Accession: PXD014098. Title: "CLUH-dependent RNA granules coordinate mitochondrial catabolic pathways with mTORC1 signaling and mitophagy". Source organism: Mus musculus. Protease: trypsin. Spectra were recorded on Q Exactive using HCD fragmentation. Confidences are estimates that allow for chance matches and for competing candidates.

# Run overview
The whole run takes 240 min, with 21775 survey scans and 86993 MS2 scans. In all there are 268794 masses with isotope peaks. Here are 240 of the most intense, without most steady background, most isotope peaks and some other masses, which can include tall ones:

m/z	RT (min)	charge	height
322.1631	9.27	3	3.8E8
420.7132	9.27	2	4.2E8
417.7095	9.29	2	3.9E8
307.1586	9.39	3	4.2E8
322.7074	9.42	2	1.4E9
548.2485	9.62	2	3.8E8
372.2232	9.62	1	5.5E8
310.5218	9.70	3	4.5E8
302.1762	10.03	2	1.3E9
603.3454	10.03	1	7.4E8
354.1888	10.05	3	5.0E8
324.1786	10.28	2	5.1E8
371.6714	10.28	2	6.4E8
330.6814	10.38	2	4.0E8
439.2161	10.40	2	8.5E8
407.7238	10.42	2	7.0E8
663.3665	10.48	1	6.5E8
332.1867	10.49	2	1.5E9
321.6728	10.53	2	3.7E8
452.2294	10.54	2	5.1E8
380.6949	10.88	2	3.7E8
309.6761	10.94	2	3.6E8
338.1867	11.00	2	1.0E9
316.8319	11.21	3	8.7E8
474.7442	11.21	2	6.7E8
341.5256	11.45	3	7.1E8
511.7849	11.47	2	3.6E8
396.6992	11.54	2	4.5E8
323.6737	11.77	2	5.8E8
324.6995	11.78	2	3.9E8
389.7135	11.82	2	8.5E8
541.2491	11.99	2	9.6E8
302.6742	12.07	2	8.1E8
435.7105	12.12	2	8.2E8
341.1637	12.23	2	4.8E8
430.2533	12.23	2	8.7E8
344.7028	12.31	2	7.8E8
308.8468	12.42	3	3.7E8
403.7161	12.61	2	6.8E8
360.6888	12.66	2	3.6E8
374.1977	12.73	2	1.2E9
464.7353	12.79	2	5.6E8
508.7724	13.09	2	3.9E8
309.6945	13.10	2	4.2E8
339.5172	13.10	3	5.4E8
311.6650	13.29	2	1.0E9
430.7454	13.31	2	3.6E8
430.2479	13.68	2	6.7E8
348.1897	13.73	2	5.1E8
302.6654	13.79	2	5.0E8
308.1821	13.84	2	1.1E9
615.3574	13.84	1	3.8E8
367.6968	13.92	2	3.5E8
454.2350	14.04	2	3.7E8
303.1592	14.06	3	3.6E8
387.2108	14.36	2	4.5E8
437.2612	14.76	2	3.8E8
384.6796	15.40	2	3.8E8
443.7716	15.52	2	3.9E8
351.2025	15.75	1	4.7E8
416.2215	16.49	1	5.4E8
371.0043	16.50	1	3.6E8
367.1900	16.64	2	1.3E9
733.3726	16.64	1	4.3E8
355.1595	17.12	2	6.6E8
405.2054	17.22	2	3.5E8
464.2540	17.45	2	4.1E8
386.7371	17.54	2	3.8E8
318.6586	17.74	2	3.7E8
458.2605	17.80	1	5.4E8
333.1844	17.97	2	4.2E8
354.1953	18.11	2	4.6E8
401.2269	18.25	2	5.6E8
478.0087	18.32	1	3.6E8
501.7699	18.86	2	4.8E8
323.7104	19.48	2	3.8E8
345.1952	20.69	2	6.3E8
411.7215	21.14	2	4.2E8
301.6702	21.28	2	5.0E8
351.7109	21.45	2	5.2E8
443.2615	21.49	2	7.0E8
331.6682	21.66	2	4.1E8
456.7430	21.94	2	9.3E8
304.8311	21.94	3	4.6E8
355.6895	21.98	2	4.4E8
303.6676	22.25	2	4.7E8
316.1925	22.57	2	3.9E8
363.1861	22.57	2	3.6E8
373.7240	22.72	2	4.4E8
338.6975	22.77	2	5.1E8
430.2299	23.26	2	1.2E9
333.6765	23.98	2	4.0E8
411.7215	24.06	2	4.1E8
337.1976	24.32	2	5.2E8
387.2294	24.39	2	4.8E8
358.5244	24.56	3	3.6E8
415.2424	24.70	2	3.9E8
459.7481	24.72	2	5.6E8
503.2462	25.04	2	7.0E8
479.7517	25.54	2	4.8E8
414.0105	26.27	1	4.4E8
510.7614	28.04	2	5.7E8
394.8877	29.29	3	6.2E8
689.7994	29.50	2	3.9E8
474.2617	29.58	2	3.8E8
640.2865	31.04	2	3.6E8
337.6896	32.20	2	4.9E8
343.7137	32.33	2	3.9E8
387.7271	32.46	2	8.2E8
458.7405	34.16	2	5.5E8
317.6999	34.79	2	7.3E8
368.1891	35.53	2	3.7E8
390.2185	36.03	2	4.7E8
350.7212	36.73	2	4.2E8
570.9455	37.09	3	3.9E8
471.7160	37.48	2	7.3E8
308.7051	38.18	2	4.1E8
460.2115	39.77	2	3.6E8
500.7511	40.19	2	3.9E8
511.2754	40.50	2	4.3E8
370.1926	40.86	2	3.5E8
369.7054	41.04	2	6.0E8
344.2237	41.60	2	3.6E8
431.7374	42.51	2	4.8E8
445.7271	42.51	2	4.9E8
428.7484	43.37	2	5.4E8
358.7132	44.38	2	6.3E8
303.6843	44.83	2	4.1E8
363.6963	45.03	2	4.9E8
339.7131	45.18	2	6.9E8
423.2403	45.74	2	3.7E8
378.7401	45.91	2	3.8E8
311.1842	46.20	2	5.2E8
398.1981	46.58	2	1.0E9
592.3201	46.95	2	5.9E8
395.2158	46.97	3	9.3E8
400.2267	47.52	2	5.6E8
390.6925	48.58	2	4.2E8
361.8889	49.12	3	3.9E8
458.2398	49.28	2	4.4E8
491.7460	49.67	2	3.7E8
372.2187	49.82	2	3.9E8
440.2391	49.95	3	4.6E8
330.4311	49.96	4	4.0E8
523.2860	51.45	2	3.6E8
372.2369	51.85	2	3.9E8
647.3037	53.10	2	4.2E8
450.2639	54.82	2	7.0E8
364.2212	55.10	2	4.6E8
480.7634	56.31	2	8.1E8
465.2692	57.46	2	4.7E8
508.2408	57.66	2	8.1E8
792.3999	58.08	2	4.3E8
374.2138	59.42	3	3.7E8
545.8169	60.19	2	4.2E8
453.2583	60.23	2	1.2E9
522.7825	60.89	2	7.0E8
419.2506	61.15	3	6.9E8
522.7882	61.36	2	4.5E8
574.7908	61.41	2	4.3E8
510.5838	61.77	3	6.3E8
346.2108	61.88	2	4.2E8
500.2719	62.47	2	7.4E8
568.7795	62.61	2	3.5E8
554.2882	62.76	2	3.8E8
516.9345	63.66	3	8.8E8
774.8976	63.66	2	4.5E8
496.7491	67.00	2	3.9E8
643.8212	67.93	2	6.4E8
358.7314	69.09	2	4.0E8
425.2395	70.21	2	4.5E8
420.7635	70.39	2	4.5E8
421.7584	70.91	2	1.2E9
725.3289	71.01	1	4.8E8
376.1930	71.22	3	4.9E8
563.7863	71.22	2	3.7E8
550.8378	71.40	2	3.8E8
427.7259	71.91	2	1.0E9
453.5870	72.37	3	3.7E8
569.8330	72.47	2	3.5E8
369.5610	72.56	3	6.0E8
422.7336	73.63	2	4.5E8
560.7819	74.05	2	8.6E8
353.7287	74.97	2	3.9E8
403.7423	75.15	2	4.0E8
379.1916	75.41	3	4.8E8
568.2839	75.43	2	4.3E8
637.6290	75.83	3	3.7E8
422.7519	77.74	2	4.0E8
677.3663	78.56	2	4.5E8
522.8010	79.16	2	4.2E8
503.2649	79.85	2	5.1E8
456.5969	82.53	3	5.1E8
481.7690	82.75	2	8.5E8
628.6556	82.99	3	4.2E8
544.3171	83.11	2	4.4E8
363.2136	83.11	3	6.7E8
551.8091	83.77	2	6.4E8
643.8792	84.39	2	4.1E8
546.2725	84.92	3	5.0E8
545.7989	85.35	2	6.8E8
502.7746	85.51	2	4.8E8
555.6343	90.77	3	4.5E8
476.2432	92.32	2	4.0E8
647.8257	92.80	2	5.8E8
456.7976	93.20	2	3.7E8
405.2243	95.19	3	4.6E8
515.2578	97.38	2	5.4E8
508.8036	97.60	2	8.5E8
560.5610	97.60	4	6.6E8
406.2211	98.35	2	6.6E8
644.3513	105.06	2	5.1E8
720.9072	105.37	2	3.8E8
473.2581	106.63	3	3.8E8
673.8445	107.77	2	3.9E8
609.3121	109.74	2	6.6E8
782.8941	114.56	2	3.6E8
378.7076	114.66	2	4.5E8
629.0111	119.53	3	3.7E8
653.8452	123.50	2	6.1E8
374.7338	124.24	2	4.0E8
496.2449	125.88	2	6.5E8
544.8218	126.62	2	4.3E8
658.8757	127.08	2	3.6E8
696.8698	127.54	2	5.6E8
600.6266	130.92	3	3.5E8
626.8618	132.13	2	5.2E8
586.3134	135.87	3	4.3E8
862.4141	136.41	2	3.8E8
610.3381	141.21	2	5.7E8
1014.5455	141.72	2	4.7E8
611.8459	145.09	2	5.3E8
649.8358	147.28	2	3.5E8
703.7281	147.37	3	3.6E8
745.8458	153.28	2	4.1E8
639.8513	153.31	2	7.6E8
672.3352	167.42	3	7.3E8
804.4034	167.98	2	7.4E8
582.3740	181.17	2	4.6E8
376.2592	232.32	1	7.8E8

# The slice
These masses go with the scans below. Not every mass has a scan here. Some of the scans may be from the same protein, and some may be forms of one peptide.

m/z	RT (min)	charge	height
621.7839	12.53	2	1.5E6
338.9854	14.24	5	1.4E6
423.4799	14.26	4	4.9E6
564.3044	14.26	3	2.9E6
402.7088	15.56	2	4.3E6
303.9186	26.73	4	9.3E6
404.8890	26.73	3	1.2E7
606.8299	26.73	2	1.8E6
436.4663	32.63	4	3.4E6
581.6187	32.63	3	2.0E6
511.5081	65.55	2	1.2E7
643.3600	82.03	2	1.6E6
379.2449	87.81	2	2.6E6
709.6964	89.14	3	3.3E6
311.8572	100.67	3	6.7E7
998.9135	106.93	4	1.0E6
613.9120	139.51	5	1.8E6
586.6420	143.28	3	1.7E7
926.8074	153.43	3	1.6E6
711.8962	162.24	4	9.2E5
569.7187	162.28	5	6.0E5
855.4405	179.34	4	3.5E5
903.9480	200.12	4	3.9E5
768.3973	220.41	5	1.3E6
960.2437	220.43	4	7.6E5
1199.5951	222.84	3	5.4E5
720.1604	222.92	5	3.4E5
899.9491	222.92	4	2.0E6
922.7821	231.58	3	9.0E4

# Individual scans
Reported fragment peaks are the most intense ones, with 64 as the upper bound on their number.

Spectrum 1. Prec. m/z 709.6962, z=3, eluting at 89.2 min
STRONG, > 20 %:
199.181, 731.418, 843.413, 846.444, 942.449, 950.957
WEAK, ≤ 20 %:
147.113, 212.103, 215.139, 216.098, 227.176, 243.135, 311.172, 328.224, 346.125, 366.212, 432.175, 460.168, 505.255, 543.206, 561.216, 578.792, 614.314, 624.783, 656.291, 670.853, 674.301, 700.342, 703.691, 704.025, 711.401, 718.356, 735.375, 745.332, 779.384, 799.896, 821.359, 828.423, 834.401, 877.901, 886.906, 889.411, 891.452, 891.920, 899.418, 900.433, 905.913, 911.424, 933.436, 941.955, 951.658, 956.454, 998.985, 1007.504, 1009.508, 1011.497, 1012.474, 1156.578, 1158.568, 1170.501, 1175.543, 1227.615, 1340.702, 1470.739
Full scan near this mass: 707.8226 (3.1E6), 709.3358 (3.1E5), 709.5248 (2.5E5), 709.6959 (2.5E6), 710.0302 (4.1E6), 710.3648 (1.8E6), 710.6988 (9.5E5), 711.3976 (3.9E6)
Annotated peaks: no assignments
What it could be: none found

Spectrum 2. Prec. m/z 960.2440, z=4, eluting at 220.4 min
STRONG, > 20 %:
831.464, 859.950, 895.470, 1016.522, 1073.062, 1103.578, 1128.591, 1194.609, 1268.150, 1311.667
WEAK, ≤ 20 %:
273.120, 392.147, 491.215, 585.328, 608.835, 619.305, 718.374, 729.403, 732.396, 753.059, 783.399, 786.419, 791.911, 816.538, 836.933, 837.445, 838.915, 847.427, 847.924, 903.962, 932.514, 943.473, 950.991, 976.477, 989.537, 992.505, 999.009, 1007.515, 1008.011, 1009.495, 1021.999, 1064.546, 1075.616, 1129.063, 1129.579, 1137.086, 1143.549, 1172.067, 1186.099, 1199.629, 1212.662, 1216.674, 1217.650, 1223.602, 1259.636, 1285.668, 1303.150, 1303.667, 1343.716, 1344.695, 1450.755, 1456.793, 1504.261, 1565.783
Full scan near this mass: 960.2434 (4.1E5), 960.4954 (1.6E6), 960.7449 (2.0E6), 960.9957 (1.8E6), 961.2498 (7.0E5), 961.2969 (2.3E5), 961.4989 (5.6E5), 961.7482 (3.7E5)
Annotated peaks: 273.120: int(TGN), 392.147: int(DEF), 491.215: int(VDEF), 585.328: b5, 608.835: b11++, 732.396: b6, 783.399: b14++, 786.419: y14++, 816.538: y7, 831.464: b7, 838.915: b15-NH3++, 847.427: b15++, 847.924: b15++ iso1, 859.950: y15++, 895.470: y16++, 903.962: b16++, 932.514: b8, 950.991: y17-NH3++, 989.537: b9, 1007.515: y18-H2O++, 1008.011: y18-NH3++, 1016.522: y18++, 1064.546: y19-NH3++, 1073.062: y19++, 1075.616: y10, 1103.578: b10, 1128.591: y20-NH3++, 1137.086: y20++, 1186.099: y21-NH3++, 1194.609: y21++, 1199.629: b11-NH3, 1212.662: y11, 1216.674: b11, 1259.636: y22-NH3++, 1268.150: y22++, 1285.668: b12-H2O, 1303.150: y23-NH3++, 1311.667: y23++, 1343.716: y12, 1450.755: b13, 1456.793: y13, 1504.261: y27++, 1565.783: b14
What it could be:
* IKVDEFVTGNLSFDQINQAFDLMHSGDSIRTVLK [almost certain]
From: Alcohol dehydrogenase class-3 (Adh5, P28474)

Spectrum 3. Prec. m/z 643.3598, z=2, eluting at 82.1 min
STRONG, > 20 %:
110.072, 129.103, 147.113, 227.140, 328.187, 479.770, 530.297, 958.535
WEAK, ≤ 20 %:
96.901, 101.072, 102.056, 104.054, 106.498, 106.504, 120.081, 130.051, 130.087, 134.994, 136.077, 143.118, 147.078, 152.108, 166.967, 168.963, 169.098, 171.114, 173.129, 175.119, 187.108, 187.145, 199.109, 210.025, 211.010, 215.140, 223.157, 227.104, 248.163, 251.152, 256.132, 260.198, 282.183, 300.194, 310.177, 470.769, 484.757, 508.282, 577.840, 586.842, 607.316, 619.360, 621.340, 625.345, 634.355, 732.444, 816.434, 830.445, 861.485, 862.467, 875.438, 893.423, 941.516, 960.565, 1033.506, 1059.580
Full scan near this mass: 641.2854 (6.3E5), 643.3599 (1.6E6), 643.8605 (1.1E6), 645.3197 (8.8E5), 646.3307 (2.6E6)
Annotated peaks: 101.072: imm Q, 102.056: imm E, 129.103: y1-H2O, 130.087: y1-NH3, 147.113: y1, 171.114: int(TP-CO), 187.145: int(LT-CO), 199.109: int(TP), 215.140: int(LT), 227.104: int(PE), 227.140: b2, 248.163: y2, 300.194: a3, 310.177: y5++, 328.187: b3, 470.769: y8-H2O++, 479.770: y8++, 530.297: y9++, 577.840: y10-H2O++, 586.842: y10++, 619.360: y5, 634.355: precursor-H2O++, 732.444: y6, 861.485: y7, 941.516: y8-NH3, 958.535: y8, 1059.580: y9
What it could be:
* (+42.01)-ALTPELSRQTK [almost certain]
From: Sulfotransferase 1C2 (Sult1c2, Q9D939)

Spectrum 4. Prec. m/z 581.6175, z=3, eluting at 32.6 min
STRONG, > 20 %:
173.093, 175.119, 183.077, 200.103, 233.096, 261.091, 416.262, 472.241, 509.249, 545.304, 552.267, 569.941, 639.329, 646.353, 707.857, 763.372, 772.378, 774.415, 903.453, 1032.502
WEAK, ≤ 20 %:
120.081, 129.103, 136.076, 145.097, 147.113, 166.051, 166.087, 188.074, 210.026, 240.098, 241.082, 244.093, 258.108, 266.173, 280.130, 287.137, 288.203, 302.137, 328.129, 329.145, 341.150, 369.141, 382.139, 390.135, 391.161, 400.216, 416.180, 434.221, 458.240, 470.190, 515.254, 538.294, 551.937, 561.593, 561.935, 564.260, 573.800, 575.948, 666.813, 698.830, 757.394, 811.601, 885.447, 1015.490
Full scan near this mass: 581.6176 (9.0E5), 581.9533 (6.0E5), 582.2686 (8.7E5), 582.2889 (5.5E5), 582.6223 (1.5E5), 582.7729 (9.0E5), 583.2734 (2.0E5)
Annotated peaks: 175.119: y1, 183.077: b2-NH3, 200.103: b2, 266.173: y4++, 329.145: b3, 369.141: b7-H2O++, 382.139: int(EHD), 472.241: y12+++, 515.254: y13+++, 538.294: y9++, 575.948: precursor-NH3+++, 639.329: y11++, 707.857: y12++, 757.394: y6-NH3, 763.372: y13-H2O++, 772.378: y13++, 774.415: y6
What it could be:
* AQEHDSSTLNESIRR [almost certain]
From: Protein YIPF6 (Yipf6, Q8BR70)

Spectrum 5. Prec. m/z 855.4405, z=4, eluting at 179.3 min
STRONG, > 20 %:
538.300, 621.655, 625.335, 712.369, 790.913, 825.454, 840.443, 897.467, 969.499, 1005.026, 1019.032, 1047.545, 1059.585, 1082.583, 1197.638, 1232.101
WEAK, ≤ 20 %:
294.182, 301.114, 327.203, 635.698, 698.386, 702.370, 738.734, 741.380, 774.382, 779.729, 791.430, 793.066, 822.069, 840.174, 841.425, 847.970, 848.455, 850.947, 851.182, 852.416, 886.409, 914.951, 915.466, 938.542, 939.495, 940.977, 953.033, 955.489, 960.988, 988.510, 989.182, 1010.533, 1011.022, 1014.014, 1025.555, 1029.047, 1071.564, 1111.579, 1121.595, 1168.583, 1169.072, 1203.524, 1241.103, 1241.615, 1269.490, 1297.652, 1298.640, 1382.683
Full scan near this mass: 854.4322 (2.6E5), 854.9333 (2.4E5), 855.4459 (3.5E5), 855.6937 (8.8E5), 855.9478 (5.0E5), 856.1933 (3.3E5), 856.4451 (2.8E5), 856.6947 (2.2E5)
Annotated peaks: 294.182: y2, 301.114: int(GQD), 538.300: y4, 625.335: y5, 712.369: y6, 741.380: y14++, 779.729: b21+++, 790.913: b13++, 825.454: y7, 840.443: b14++, 850.947: precursor-H2O++++, 851.182: precursor-NH3++++, 897.467: b15++, 938.542: y8, 940.977: b16++, 960.988: b17-NH3++, 969.499: b17++, 1010.533: b8, 1019.032: b18++, 1025.555: y9, 1047.545: b19++, 1082.583: y10, 1111.579: b20++, 1169.072: b21++, 1197.638: y11, 1232.101: b23-H2O++, 1241.103: b23++, 1241.615: b23++ iso1, 1297.652: b24++, 1382.683: y13
What it could be:
* NQLERLQQRVEGEVNSGVGQDGSLLSSPFFK [almost certain]
From: Predicted gene, 58354 (Gm58354, A0AAQ4VMW9)

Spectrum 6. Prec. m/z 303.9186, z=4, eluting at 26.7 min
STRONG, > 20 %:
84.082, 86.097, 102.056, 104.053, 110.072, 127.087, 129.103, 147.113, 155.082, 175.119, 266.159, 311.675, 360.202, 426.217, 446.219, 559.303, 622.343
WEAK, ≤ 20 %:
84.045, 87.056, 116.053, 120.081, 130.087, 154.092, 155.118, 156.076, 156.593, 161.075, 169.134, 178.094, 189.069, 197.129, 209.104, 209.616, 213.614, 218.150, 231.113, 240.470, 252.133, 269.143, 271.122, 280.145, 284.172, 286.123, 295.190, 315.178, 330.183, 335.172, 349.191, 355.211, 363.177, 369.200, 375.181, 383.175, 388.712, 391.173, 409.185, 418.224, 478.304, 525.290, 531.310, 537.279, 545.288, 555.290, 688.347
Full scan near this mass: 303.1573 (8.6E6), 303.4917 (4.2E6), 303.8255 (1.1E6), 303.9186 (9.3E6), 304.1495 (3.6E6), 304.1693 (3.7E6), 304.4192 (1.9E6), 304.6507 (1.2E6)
Annotated peaks: 84.045: imm E-H2O, 84.082: imm K-NH3, 86.097: imm L/I, 102.056: imm E, 104.053: imm M, 110.072: imm H, 129.103: y1-H2O, 130.087: y1-NH3, 147.113: y1, 266.159: y2-H2O, 269.143: y5-H2O++, 284.172: y2, 315.178: int(RSA), 355.211: y3, 375.181: int(MRS), 409.185: int(EAAH), 446.219: int(MRSA), 537.279: y5-H2O, 545.288: b5, 555.290: y5
What it could be:
* VMRSALEAAHK [almost certain]
From: Alcohol dehydrogenase class-3 (Adh5, P28474)

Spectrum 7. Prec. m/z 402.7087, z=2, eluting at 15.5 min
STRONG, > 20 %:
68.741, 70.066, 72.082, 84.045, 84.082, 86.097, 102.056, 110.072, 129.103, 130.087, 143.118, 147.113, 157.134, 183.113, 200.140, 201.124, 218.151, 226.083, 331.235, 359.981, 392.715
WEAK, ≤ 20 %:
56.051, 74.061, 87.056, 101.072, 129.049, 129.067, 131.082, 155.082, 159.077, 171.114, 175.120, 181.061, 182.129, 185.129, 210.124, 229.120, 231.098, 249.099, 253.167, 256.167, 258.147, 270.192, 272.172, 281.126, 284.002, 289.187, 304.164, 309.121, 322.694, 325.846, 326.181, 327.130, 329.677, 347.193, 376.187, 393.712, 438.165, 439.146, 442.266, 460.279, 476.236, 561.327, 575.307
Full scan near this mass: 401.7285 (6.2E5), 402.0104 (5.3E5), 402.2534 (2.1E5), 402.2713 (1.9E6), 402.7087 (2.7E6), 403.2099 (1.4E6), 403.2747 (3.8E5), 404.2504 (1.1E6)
Annotated peaks: no assignments
What it could be: no reliable match

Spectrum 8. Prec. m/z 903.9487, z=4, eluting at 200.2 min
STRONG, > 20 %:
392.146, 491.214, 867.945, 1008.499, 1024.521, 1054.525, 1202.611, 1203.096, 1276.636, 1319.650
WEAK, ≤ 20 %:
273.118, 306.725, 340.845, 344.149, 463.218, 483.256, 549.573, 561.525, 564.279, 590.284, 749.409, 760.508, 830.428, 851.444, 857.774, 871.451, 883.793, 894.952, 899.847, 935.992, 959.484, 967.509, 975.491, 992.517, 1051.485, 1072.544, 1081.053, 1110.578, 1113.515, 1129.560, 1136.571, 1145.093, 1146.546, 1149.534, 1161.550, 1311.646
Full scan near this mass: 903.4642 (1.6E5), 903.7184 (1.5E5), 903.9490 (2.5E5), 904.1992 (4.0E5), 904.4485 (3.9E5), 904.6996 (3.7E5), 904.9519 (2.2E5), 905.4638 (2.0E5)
Annotated peaks: 273.118: int(TGN), 344.149: b3, 392.146: int(DEF), 463.218: a4, 491.214: b4, 590.284: b5, 867.945: y15++, 894.952: y16-NH3++, 967.509: y17++, 975.491: b9, 992.517: y18-CH4SO++, 1008.499: y27+++, 1024.521: y18++, 1072.544: y19-NH3++, 1081.053: y19++, 1136.571: y20-NH3++, 1145.093: y20++, 1202.611: y21++, 1319.650: y23++
What it could be:
* VDEFVTGNLSFDQINQAFDLM(+15.99)HSGDSIRTVLK [highly likely]
From: Alcohol dehydrogenase class-3 (Adh5, P28474)

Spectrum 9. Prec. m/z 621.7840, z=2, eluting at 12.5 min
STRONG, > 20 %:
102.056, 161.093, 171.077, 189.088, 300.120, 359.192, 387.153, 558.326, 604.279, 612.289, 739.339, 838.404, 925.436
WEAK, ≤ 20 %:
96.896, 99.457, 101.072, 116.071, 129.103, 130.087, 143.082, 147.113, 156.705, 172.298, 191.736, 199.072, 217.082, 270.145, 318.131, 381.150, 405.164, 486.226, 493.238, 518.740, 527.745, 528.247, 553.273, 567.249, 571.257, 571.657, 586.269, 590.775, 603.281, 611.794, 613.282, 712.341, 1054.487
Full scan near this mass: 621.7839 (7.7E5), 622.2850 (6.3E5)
Annotated peaks: no assignments
What it could be: unassigned

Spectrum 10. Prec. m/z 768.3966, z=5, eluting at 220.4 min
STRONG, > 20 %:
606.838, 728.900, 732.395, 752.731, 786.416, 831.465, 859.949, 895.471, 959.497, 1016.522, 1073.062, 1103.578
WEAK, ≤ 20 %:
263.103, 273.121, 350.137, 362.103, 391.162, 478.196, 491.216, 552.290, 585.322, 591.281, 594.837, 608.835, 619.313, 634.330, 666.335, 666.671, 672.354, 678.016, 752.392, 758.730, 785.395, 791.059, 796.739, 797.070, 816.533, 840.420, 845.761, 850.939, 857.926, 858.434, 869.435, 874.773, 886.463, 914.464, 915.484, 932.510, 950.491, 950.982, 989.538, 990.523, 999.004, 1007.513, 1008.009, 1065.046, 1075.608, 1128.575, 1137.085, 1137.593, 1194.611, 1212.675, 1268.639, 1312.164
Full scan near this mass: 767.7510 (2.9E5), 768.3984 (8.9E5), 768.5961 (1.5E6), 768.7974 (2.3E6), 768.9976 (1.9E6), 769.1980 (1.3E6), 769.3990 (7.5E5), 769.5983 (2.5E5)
Same neutral mass as scan 2, at another charge and at about the same time. Shared peaks include that scan's y11, y14++, y15++, y16++, y18++, y19++, y20++ and y21++.
Annotated peaks: 263.103: int(FD), 273.121: int(TGN), 350.137: int(SFD), 391.162: int(FDQ), 478.196: int(SFDQ), 491.216: int(VDEF), 552.290: b10++, 585.322: b5, 606.838: y11++, 608.835: b11++, 672.354: y12++, 678.016: y18+++, 728.900: y13++, 732.395: b6, 786.416: y14++, 796.739: y21+++, 797.070: y21+++ iso1, 816.533: y7, 831.465: b7, 845.761: y22+++, 850.939: y15-H2O++, 859.949: y15++, 874.773: y23+++, 886.463: y16-H2O++, 895.471: y16++, 915.484: b8-NH3, 932.510: b8, 950.491: y25+++, 950.982: y17-NH3++, 959.497: y17++, 989.538: b9, 1007.513: y18-H2O++, 1008.009: y18-NH3++, 1016.522: y18++, 1073.062: y19++, 1075.608: y10, 1103.578: b10, 1128.575: y20-NH3++, 1137.085: y20++, 1137.593: y20++ iso1, 1194.611: y21++, 1212.675: y11
What it could be:
* IKVDEFVTGNLSFDQINQAFDLMHSGDSIRTVLK [almost certain]
From: Alcohol dehydrogenase class-3 (Adh5, P28474)

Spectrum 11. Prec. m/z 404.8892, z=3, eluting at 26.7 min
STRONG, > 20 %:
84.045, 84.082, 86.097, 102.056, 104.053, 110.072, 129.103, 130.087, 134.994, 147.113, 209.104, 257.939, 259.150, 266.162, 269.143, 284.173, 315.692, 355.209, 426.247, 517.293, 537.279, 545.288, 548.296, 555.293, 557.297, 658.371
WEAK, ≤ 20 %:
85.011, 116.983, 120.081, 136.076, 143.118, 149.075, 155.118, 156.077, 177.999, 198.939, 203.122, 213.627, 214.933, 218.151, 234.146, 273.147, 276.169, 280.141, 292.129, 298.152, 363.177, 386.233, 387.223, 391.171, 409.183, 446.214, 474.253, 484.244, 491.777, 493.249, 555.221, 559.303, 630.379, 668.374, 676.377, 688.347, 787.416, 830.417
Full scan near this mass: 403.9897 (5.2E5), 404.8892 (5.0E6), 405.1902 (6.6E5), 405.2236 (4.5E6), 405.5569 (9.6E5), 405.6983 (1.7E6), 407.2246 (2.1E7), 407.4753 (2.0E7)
The same neutral mass as scan 6, in a different charge state and at about the same time. Recurring here: that scan's b5, y1, y2, y3 and y5.
Annotated peaks: 84.045: imm E-H2O, 84.082: imm K-NH3, 86.097: imm L/I, 102.056: imm E, 104.053: imm M, 110.072: imm H, 129.103: y1-H2O, 130.087: y1-NH3, 147.113: y1, 203.122: a2, 209.104: int(AH), 213.627: y4++, 266.162: y2-H2O, 269.143: y5-H2O++, 273.147: b5++, 280.141: int(AAH), 284.173: y2, 355.209: y3, 387.223: b3, 409.183: int(EAAH), 426.247: y4, 474.253: b4, 491.777: y9++, 517.293: a5, 537.279: y5-H2O, 545.288: b5, 548.296: y10-H2O++, 555.293: y5, 557.297: y10++, 630.379: a6, 658.371: b6, 668.374: y6, 787.416: b7
What it could be:
* VMRSALEAAHK [almost certain]
From: Alcohol dehydrogenase class-3 (Adh5, P28474)

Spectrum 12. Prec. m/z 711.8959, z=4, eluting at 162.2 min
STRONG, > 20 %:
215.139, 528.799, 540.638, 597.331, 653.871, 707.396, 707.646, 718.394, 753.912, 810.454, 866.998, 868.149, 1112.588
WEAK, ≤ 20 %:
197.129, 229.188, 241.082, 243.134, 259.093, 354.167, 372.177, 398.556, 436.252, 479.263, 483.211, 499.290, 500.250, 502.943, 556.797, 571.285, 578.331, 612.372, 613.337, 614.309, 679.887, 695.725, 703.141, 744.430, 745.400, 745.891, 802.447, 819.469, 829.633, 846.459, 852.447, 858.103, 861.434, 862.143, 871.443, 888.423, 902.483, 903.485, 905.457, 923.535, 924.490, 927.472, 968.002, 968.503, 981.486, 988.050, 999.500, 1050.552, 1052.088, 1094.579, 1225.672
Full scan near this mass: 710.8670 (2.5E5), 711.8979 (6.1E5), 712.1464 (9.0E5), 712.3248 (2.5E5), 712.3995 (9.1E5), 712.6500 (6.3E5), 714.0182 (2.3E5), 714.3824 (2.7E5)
Annotated peaks: 215.139: a2, 241.082: int(EE-H2O), 243.134: b2, 259.093: int(EE), 354.167: b3-H2O, 372.177: b3, 398.556: y10+++, 436.252: y11+++, 479.263: y12+++, 483.211: b4-H2O, 499.290: int(ELKQ), 500.250: b8++, 502.943: y13+++, 528.799: y9++, 540.638: y14+++, 556.797: b9++, 578.331: y15+++, 597.331: y10++, 613.337: b10++, 614.309: b5, 653.871: y11++, 707.396: precursor-H2O++++, 707.646: precursor-NH3++++, 718.394: y12++, 744.430: y19+++, 745.400: y13-NH3++, 753.912: y13++, 810.454: y14++, 852.447: b7-H2O, 866.998: y15++, 868.149: y22+++, 923.535: y16++, 981.486: b8-H2O, 988.050: y17++, 999.500: b8, 1052.088: y18++, 1094.579: b19++, 1112.588: b9, 1225.672: b10
What it could be:
* EIEELKQELILAEIHNGVEQVRVR [almost certain]
From: Aminoacyl tRNA synthase complex-interacting multifunctional protein 1 (Aimp1, P31230)

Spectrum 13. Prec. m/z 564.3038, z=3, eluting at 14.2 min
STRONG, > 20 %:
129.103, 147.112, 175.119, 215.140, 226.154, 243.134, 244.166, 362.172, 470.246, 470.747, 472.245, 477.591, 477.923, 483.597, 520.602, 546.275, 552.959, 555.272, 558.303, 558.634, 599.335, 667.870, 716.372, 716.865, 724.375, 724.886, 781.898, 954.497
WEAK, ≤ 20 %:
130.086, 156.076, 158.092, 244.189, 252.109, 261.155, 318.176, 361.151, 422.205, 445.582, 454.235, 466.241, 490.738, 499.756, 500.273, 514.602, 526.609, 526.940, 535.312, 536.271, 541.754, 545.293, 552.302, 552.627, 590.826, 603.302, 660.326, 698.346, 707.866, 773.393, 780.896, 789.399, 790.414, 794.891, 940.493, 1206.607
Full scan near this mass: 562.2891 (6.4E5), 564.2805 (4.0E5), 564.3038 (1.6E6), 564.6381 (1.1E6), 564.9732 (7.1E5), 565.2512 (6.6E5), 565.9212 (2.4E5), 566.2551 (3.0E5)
Annotated peaks: 129.103: y1-H2O, 130.086: y1-NH3, 147.112: y1, 215.140: a2, 226.154: y2-H2O, 243.134: b2, 244.166: y2, 252.109: int(NH), 445.582: y11+++, 483.597: y12+++, 526.609: y13+++, 526.940: y13+++ iso1, 535.312: y9++, 558.303: precursor-H2O+++, 558.634: precursor-NH3+++, 590.826: y10-NH3++, 599.335: y10++, 660.326: b11++, 667.870: y11++, 716.372: y12-NH3++, 724.375: b12++, 724.886: y12++, 780.896: y13-NH3++, 789.399: y13++
What it could be:
* LENHQENLRGQKPK [almost certain]
From: Cell growth-regulating nucleolar protein (Lyar, Q08288)

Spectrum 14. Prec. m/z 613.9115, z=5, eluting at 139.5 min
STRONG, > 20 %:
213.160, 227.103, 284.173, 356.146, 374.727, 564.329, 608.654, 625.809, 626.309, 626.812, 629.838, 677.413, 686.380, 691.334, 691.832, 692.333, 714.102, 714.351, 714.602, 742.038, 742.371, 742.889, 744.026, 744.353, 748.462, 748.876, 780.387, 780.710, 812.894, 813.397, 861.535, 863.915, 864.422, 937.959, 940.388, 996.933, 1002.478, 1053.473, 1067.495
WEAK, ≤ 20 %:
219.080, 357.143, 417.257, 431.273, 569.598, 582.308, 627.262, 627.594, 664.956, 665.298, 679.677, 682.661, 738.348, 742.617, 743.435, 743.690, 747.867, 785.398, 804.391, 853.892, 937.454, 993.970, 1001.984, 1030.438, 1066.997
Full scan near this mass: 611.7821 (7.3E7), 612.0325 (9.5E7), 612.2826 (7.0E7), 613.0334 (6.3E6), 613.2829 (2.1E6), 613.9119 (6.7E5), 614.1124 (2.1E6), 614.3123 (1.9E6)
Annotated peaks: 213.160: b2, 374.727: y6++, 417.257: y3, 431.273: y7++, 564.329: y4, 608.654: y15+++, 677.413: y5, 785.398: y20+++, 861.535: y7
What it could be:
* VIAQYHAVMNDHHTSEEELLAIFNRK [highly likely]
From: Cell growth-regulating nucleolar protein (Lyar, Q08288)

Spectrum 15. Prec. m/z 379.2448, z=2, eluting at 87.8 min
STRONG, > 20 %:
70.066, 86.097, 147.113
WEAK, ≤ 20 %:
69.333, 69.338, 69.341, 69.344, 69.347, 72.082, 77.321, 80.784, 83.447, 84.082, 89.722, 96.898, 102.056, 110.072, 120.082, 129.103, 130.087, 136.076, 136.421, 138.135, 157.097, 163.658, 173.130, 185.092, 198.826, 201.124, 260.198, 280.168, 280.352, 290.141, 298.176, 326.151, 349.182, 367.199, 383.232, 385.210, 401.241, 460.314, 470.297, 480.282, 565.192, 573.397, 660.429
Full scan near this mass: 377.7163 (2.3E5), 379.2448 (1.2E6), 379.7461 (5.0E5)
Annotated peaks: no assignments
What it could be: unknown

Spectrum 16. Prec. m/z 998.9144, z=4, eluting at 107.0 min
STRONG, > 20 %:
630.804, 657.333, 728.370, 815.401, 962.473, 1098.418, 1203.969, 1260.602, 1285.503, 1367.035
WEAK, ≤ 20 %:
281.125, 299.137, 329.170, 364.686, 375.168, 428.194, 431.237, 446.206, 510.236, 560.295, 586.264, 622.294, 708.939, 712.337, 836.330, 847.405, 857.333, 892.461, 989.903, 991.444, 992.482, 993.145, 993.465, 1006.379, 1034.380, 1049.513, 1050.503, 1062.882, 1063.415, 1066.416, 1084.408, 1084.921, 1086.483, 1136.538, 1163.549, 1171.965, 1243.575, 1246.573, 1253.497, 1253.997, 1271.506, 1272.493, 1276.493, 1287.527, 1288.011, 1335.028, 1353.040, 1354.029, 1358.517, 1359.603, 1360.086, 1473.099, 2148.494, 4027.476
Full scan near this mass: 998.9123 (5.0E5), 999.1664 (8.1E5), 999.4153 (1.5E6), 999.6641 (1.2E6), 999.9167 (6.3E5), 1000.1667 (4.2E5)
Annotated peaks: no assignments
What it could be: no confident match

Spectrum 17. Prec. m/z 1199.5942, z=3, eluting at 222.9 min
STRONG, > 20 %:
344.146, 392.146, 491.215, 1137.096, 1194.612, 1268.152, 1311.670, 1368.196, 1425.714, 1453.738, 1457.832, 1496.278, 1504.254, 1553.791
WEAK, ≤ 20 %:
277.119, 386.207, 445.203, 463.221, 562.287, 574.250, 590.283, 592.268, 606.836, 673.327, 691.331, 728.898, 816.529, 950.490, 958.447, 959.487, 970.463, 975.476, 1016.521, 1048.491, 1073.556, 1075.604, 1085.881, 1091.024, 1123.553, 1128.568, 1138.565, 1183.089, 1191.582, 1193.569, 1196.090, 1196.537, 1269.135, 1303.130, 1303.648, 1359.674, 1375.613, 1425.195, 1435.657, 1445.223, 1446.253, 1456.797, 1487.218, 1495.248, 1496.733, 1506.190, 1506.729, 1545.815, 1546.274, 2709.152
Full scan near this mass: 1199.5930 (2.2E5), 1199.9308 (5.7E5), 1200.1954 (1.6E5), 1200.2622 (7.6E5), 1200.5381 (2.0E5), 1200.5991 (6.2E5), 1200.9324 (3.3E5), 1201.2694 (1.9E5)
Relative to scan 8, the neutral mass is about 16.00 Da lighter. Recurring here: that scan's b3, b4, b5 and b9. Shifted by that mass, divided by the ion's charge: that scan's y17++ to 959.487, y18++ to 1016.521, y20++ to 1137.096, y21++ to 1194.612, y23++ to 1311.670.
Annotated peaks: 277.119: int(EF), 344.146: b3, 386.207: int(TGNL), 392.146: int(DEF), 463.221: a4, 491.215: b4, 562.287: a5, 590.283: b5, 606.836: y11++, 673.327: b6-H2O, 691.331: b6, 728.898: y13++, 816.529: y7, 950.490: y17-H2O++, 958.447: b9-NH3, 959.487: y17++, 975.476: b9, 1016.521: y18++, 1075.604: y10, 1128.568: y20-NH3++, 1137.096: y20++, 1191.582: b11-H2O, 1193.569: precursor-H2O+++, 1194.612: y21++, 1268.152: y22++, 1303.130: y23-NH3++, 1311.670: y23++, 1359.674: y24-NH3++, 1368.196: y24++, 1425.195: y25++, 1435.657: b13-NH3, 1445.223: y26-NH3++, 1453.738: y26++, 1456.797: y13, 1495.248: y27-H2O++, 1504.254: y27++, 1553.791: y28++
What it could be:
* VDEFVTGNLSFDQINQAFDLMHSGDSIRTVLK [almost certain]
From: Alcohol dehydrogenase class-3 (Adh5, P28474)

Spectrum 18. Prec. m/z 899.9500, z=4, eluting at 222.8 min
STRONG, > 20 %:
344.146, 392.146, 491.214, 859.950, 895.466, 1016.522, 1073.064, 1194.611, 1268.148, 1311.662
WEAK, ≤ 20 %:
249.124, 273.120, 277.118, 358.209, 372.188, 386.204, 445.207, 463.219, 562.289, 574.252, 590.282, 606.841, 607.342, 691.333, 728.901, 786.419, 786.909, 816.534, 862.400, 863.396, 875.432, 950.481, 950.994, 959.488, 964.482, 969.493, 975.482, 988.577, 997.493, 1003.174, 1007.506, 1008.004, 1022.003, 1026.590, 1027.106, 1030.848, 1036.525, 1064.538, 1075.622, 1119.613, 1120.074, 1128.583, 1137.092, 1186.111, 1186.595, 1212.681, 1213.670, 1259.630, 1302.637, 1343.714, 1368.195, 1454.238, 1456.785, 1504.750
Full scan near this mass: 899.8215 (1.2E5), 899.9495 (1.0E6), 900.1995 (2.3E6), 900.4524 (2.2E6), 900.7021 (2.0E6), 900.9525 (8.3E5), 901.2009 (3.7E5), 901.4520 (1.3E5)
Same neutral mass as scan 17, at another charge and at about the same time. Shared peaks include that scan's y13++, y17++, y18++, y20++, y21++, y22++, y23++ and y24++.
Annotated peaks: 249.124: int(EF-CO), 273.120: int(TGN), 277.118: int(EF), 344.146: b3, 372.188: int(VTGN), 386.204: int(TGNL), 392.146: int(DEF), 463.219: a4, 491.214: b4, 562.289: a5, 590.282: b5, 606.841: y11++, 607.342: y11++ iso1, 691.333: b6, 728.901: y13++, 786.419: y14++, 816.534: y7, 859.950: y15++, 862.400: b8, 895.466: y16++, 950.481: y25+++, 950.994: y17-NH3++, 959.488: y17++, 969.493: y26+++, 975.482: b9, 988.577: y9, 1003.174: y27+++, 1007.506: y18-H2O++, 1008.004: y18-NH3++, 1016.522: y18++, 1064.538: y19-NH3++, 1073.064: y19++, 1075.622: y10, 1128.583: y20-NH3++, 1137.092: y20++, 1186.111: y21-NH3++, 1194.611: y21++, 1212.681: y11, 1259.630: y22-NH3++, 1268.148: y22++, 1302.637: y23-H2O++, 1311.662: y23++, 1343.714: y12, 1368.195: y24++, 1456.785: y13
What it could be:
* VDEFVTGNLSFDQINQAFDLMHSGDSIRTVLK [almost certain]
From: Alcohol dehydrogenase class-3 (Adh5, P28474)

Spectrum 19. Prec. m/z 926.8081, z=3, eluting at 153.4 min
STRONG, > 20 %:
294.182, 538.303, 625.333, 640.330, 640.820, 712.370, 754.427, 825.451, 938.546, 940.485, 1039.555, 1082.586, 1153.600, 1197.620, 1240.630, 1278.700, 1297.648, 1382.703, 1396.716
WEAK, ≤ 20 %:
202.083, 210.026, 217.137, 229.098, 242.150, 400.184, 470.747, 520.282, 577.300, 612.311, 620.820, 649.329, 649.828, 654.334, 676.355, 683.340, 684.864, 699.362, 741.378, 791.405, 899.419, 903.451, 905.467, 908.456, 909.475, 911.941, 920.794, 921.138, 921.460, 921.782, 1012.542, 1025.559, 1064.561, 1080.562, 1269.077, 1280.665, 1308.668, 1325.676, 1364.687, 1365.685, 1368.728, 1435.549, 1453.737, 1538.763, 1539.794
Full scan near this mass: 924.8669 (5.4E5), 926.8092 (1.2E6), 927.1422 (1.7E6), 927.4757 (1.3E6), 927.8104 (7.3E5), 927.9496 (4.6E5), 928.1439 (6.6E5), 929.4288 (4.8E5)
Relative to scan 5, the neutral mass is about 640.33 Da lighter. Recurring here: that scan's y6, y7, y8, y9, y10, y11, y13 and y14++. Moved by the same mass, divided by the ion's charge: scan 5's b13++ to 470.747 (b8++ here), b14++ to 520.282 (b9++ here), b15++ to 577.300 (b10++ here), b16++ to 620.820 (b11++ here), b17++ to 649.329 (b12++ here).
Annotated peaks: 202.083: int(NS), 242.150: b2, 294.182: y2, 400.184: int(GEVN), 470.747: b8++, 520.282: b9++, 538.303: y4, 577.300: b10++, 612.311: b11-NH3++, 620.820: b11++, 625.333: y5, 640.330: b12-H2O++, 640.820: b12-NH3++, 649.329: b12++, 649.828: b12++ iso1, 654.334: y12-H2O++, 683.340: y13-NH3++, 712.370: y6, 741.378: y14++, 754.427: b6, 791.405: b15++, 825.451: y7, 911.941: b18-H2O++, 920.794: precursor-H2O+++, 921.138: precursor-NH3+++, 938.546: y8, 940.485: b8, 1025.559: y9, 1039.555: b9, 1064.561: y10-H2O, 1082.586: y10, 1153.600: b10, 1197.620: y11, 1240.630: b11, 1297.648: b12, 1308.668: y12-NH3, 1325.676: y12, 1364.687: y13-H2O, 1365.685: y13-NH3, 1368.728: a13, 1382.703: y13, 1396.716: b13, 1453.737: b14, 1538.763: y15
What it could be:
* LQQRVEGEVNSGVGQDGSLLSSPFFK [almost certain]
From: Predicted gene, 58354 (Gm58354, A0AAQ4VMW9)

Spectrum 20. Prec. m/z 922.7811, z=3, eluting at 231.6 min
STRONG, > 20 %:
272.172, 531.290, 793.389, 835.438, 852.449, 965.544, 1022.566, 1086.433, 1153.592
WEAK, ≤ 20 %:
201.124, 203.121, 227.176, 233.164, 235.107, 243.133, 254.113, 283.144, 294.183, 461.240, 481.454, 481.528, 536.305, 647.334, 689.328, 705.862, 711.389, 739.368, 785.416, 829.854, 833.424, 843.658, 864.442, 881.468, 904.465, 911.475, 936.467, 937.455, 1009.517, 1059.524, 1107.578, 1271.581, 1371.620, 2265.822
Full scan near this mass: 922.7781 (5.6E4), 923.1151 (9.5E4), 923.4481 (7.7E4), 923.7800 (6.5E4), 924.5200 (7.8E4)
Annotated peaks: no assignments
What it could be: unassigned

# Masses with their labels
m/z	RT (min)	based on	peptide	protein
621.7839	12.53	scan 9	unknown	-
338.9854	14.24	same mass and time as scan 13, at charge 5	LENHQENLRGQKPK	Lyar
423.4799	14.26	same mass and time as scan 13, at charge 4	LENHQENLRGQKPK	Lyar
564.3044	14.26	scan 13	LENHQENLRGQKPK	Lyar
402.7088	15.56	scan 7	unknown	-
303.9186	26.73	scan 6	VMRSALEAAHK	Adh5
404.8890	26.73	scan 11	VMRSALEAAHK	Adh5
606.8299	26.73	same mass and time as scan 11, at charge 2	VMRSALEAAHK	Adh5
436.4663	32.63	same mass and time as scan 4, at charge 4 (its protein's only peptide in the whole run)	AQEHDSSTLNESIRR	Yipf6 (rests on one peptide)
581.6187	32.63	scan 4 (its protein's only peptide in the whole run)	AQEHDSSTLNESIRR	Yipf6 (rests on one peptide)
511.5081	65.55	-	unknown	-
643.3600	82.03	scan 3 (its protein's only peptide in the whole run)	(+42.01)-ALTPELSRQTK	Sult1c2 (rests on one peptide)
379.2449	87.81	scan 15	unknown	-
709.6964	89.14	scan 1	unknown	-
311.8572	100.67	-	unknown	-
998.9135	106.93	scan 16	unknown	-
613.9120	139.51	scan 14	VIAQYHAVMNDHHTSEEELLAIFNRK	Lyar
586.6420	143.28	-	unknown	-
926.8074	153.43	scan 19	LQQRVEGEVNSGVGQDGSLLSSPFFK	Predicted gene, 58354 (A0AAQ4VMW9)
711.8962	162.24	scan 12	EIEELKQELILAEIHNGVEQVRVR	Aimp1
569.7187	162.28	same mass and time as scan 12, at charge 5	EIEELKQELILAEIHNGVEQVRVR	Aimp1
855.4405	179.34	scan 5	NQLERLQQRVEGEVNSGVGQDGSLLSSPFFK	Predicted gene, 58354 (A0AAQ4VMW9)
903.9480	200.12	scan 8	VDEFVTGNLSFDQINQAFDLM(+15.99)HSGDSIRTVLK	Adh5
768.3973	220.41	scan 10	IKVDEFVTGNLSFDQINQAFDLMHSGDSIRTVLK	Adh5
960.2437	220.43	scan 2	IKVDEFVTGNLSFDQINQAFDLMHSGDSIRTVLK	Adh5
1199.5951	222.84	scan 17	VDEFVTGNLSFDQINQAFDLMHSGDSIRTVLK	Adh5
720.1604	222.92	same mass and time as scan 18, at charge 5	VDEFVTGNLSFDQINQAFDLMHSGDSIRTVLK	Adh5
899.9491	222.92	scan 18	VDEFVTGNLSFDQINQAFDLMHSGDSIRTVLK	Adh5
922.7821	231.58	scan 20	unknown	-

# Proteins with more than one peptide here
- Scans 2, 6, 8, 10, 11, 17 and 18: 3 peptides of Alcohol dehydrogenase class-3 (Adh5, P28474). These scans cover residues 274-284 and 340-373 of its 374 residues.
- Scans 5 and 19: 2 peptides of Predicted gene, 58354 (Gm58354, A0AAQ4VMW9). These scans cover residues 19-49 of its 103 residues.
- Scans 13 and 14: 2 peptides of Cell growth-regulating nucleolar protein (Lyar, Q08288). These scans cover residues 205-218 and 345-370 of its 388 residues.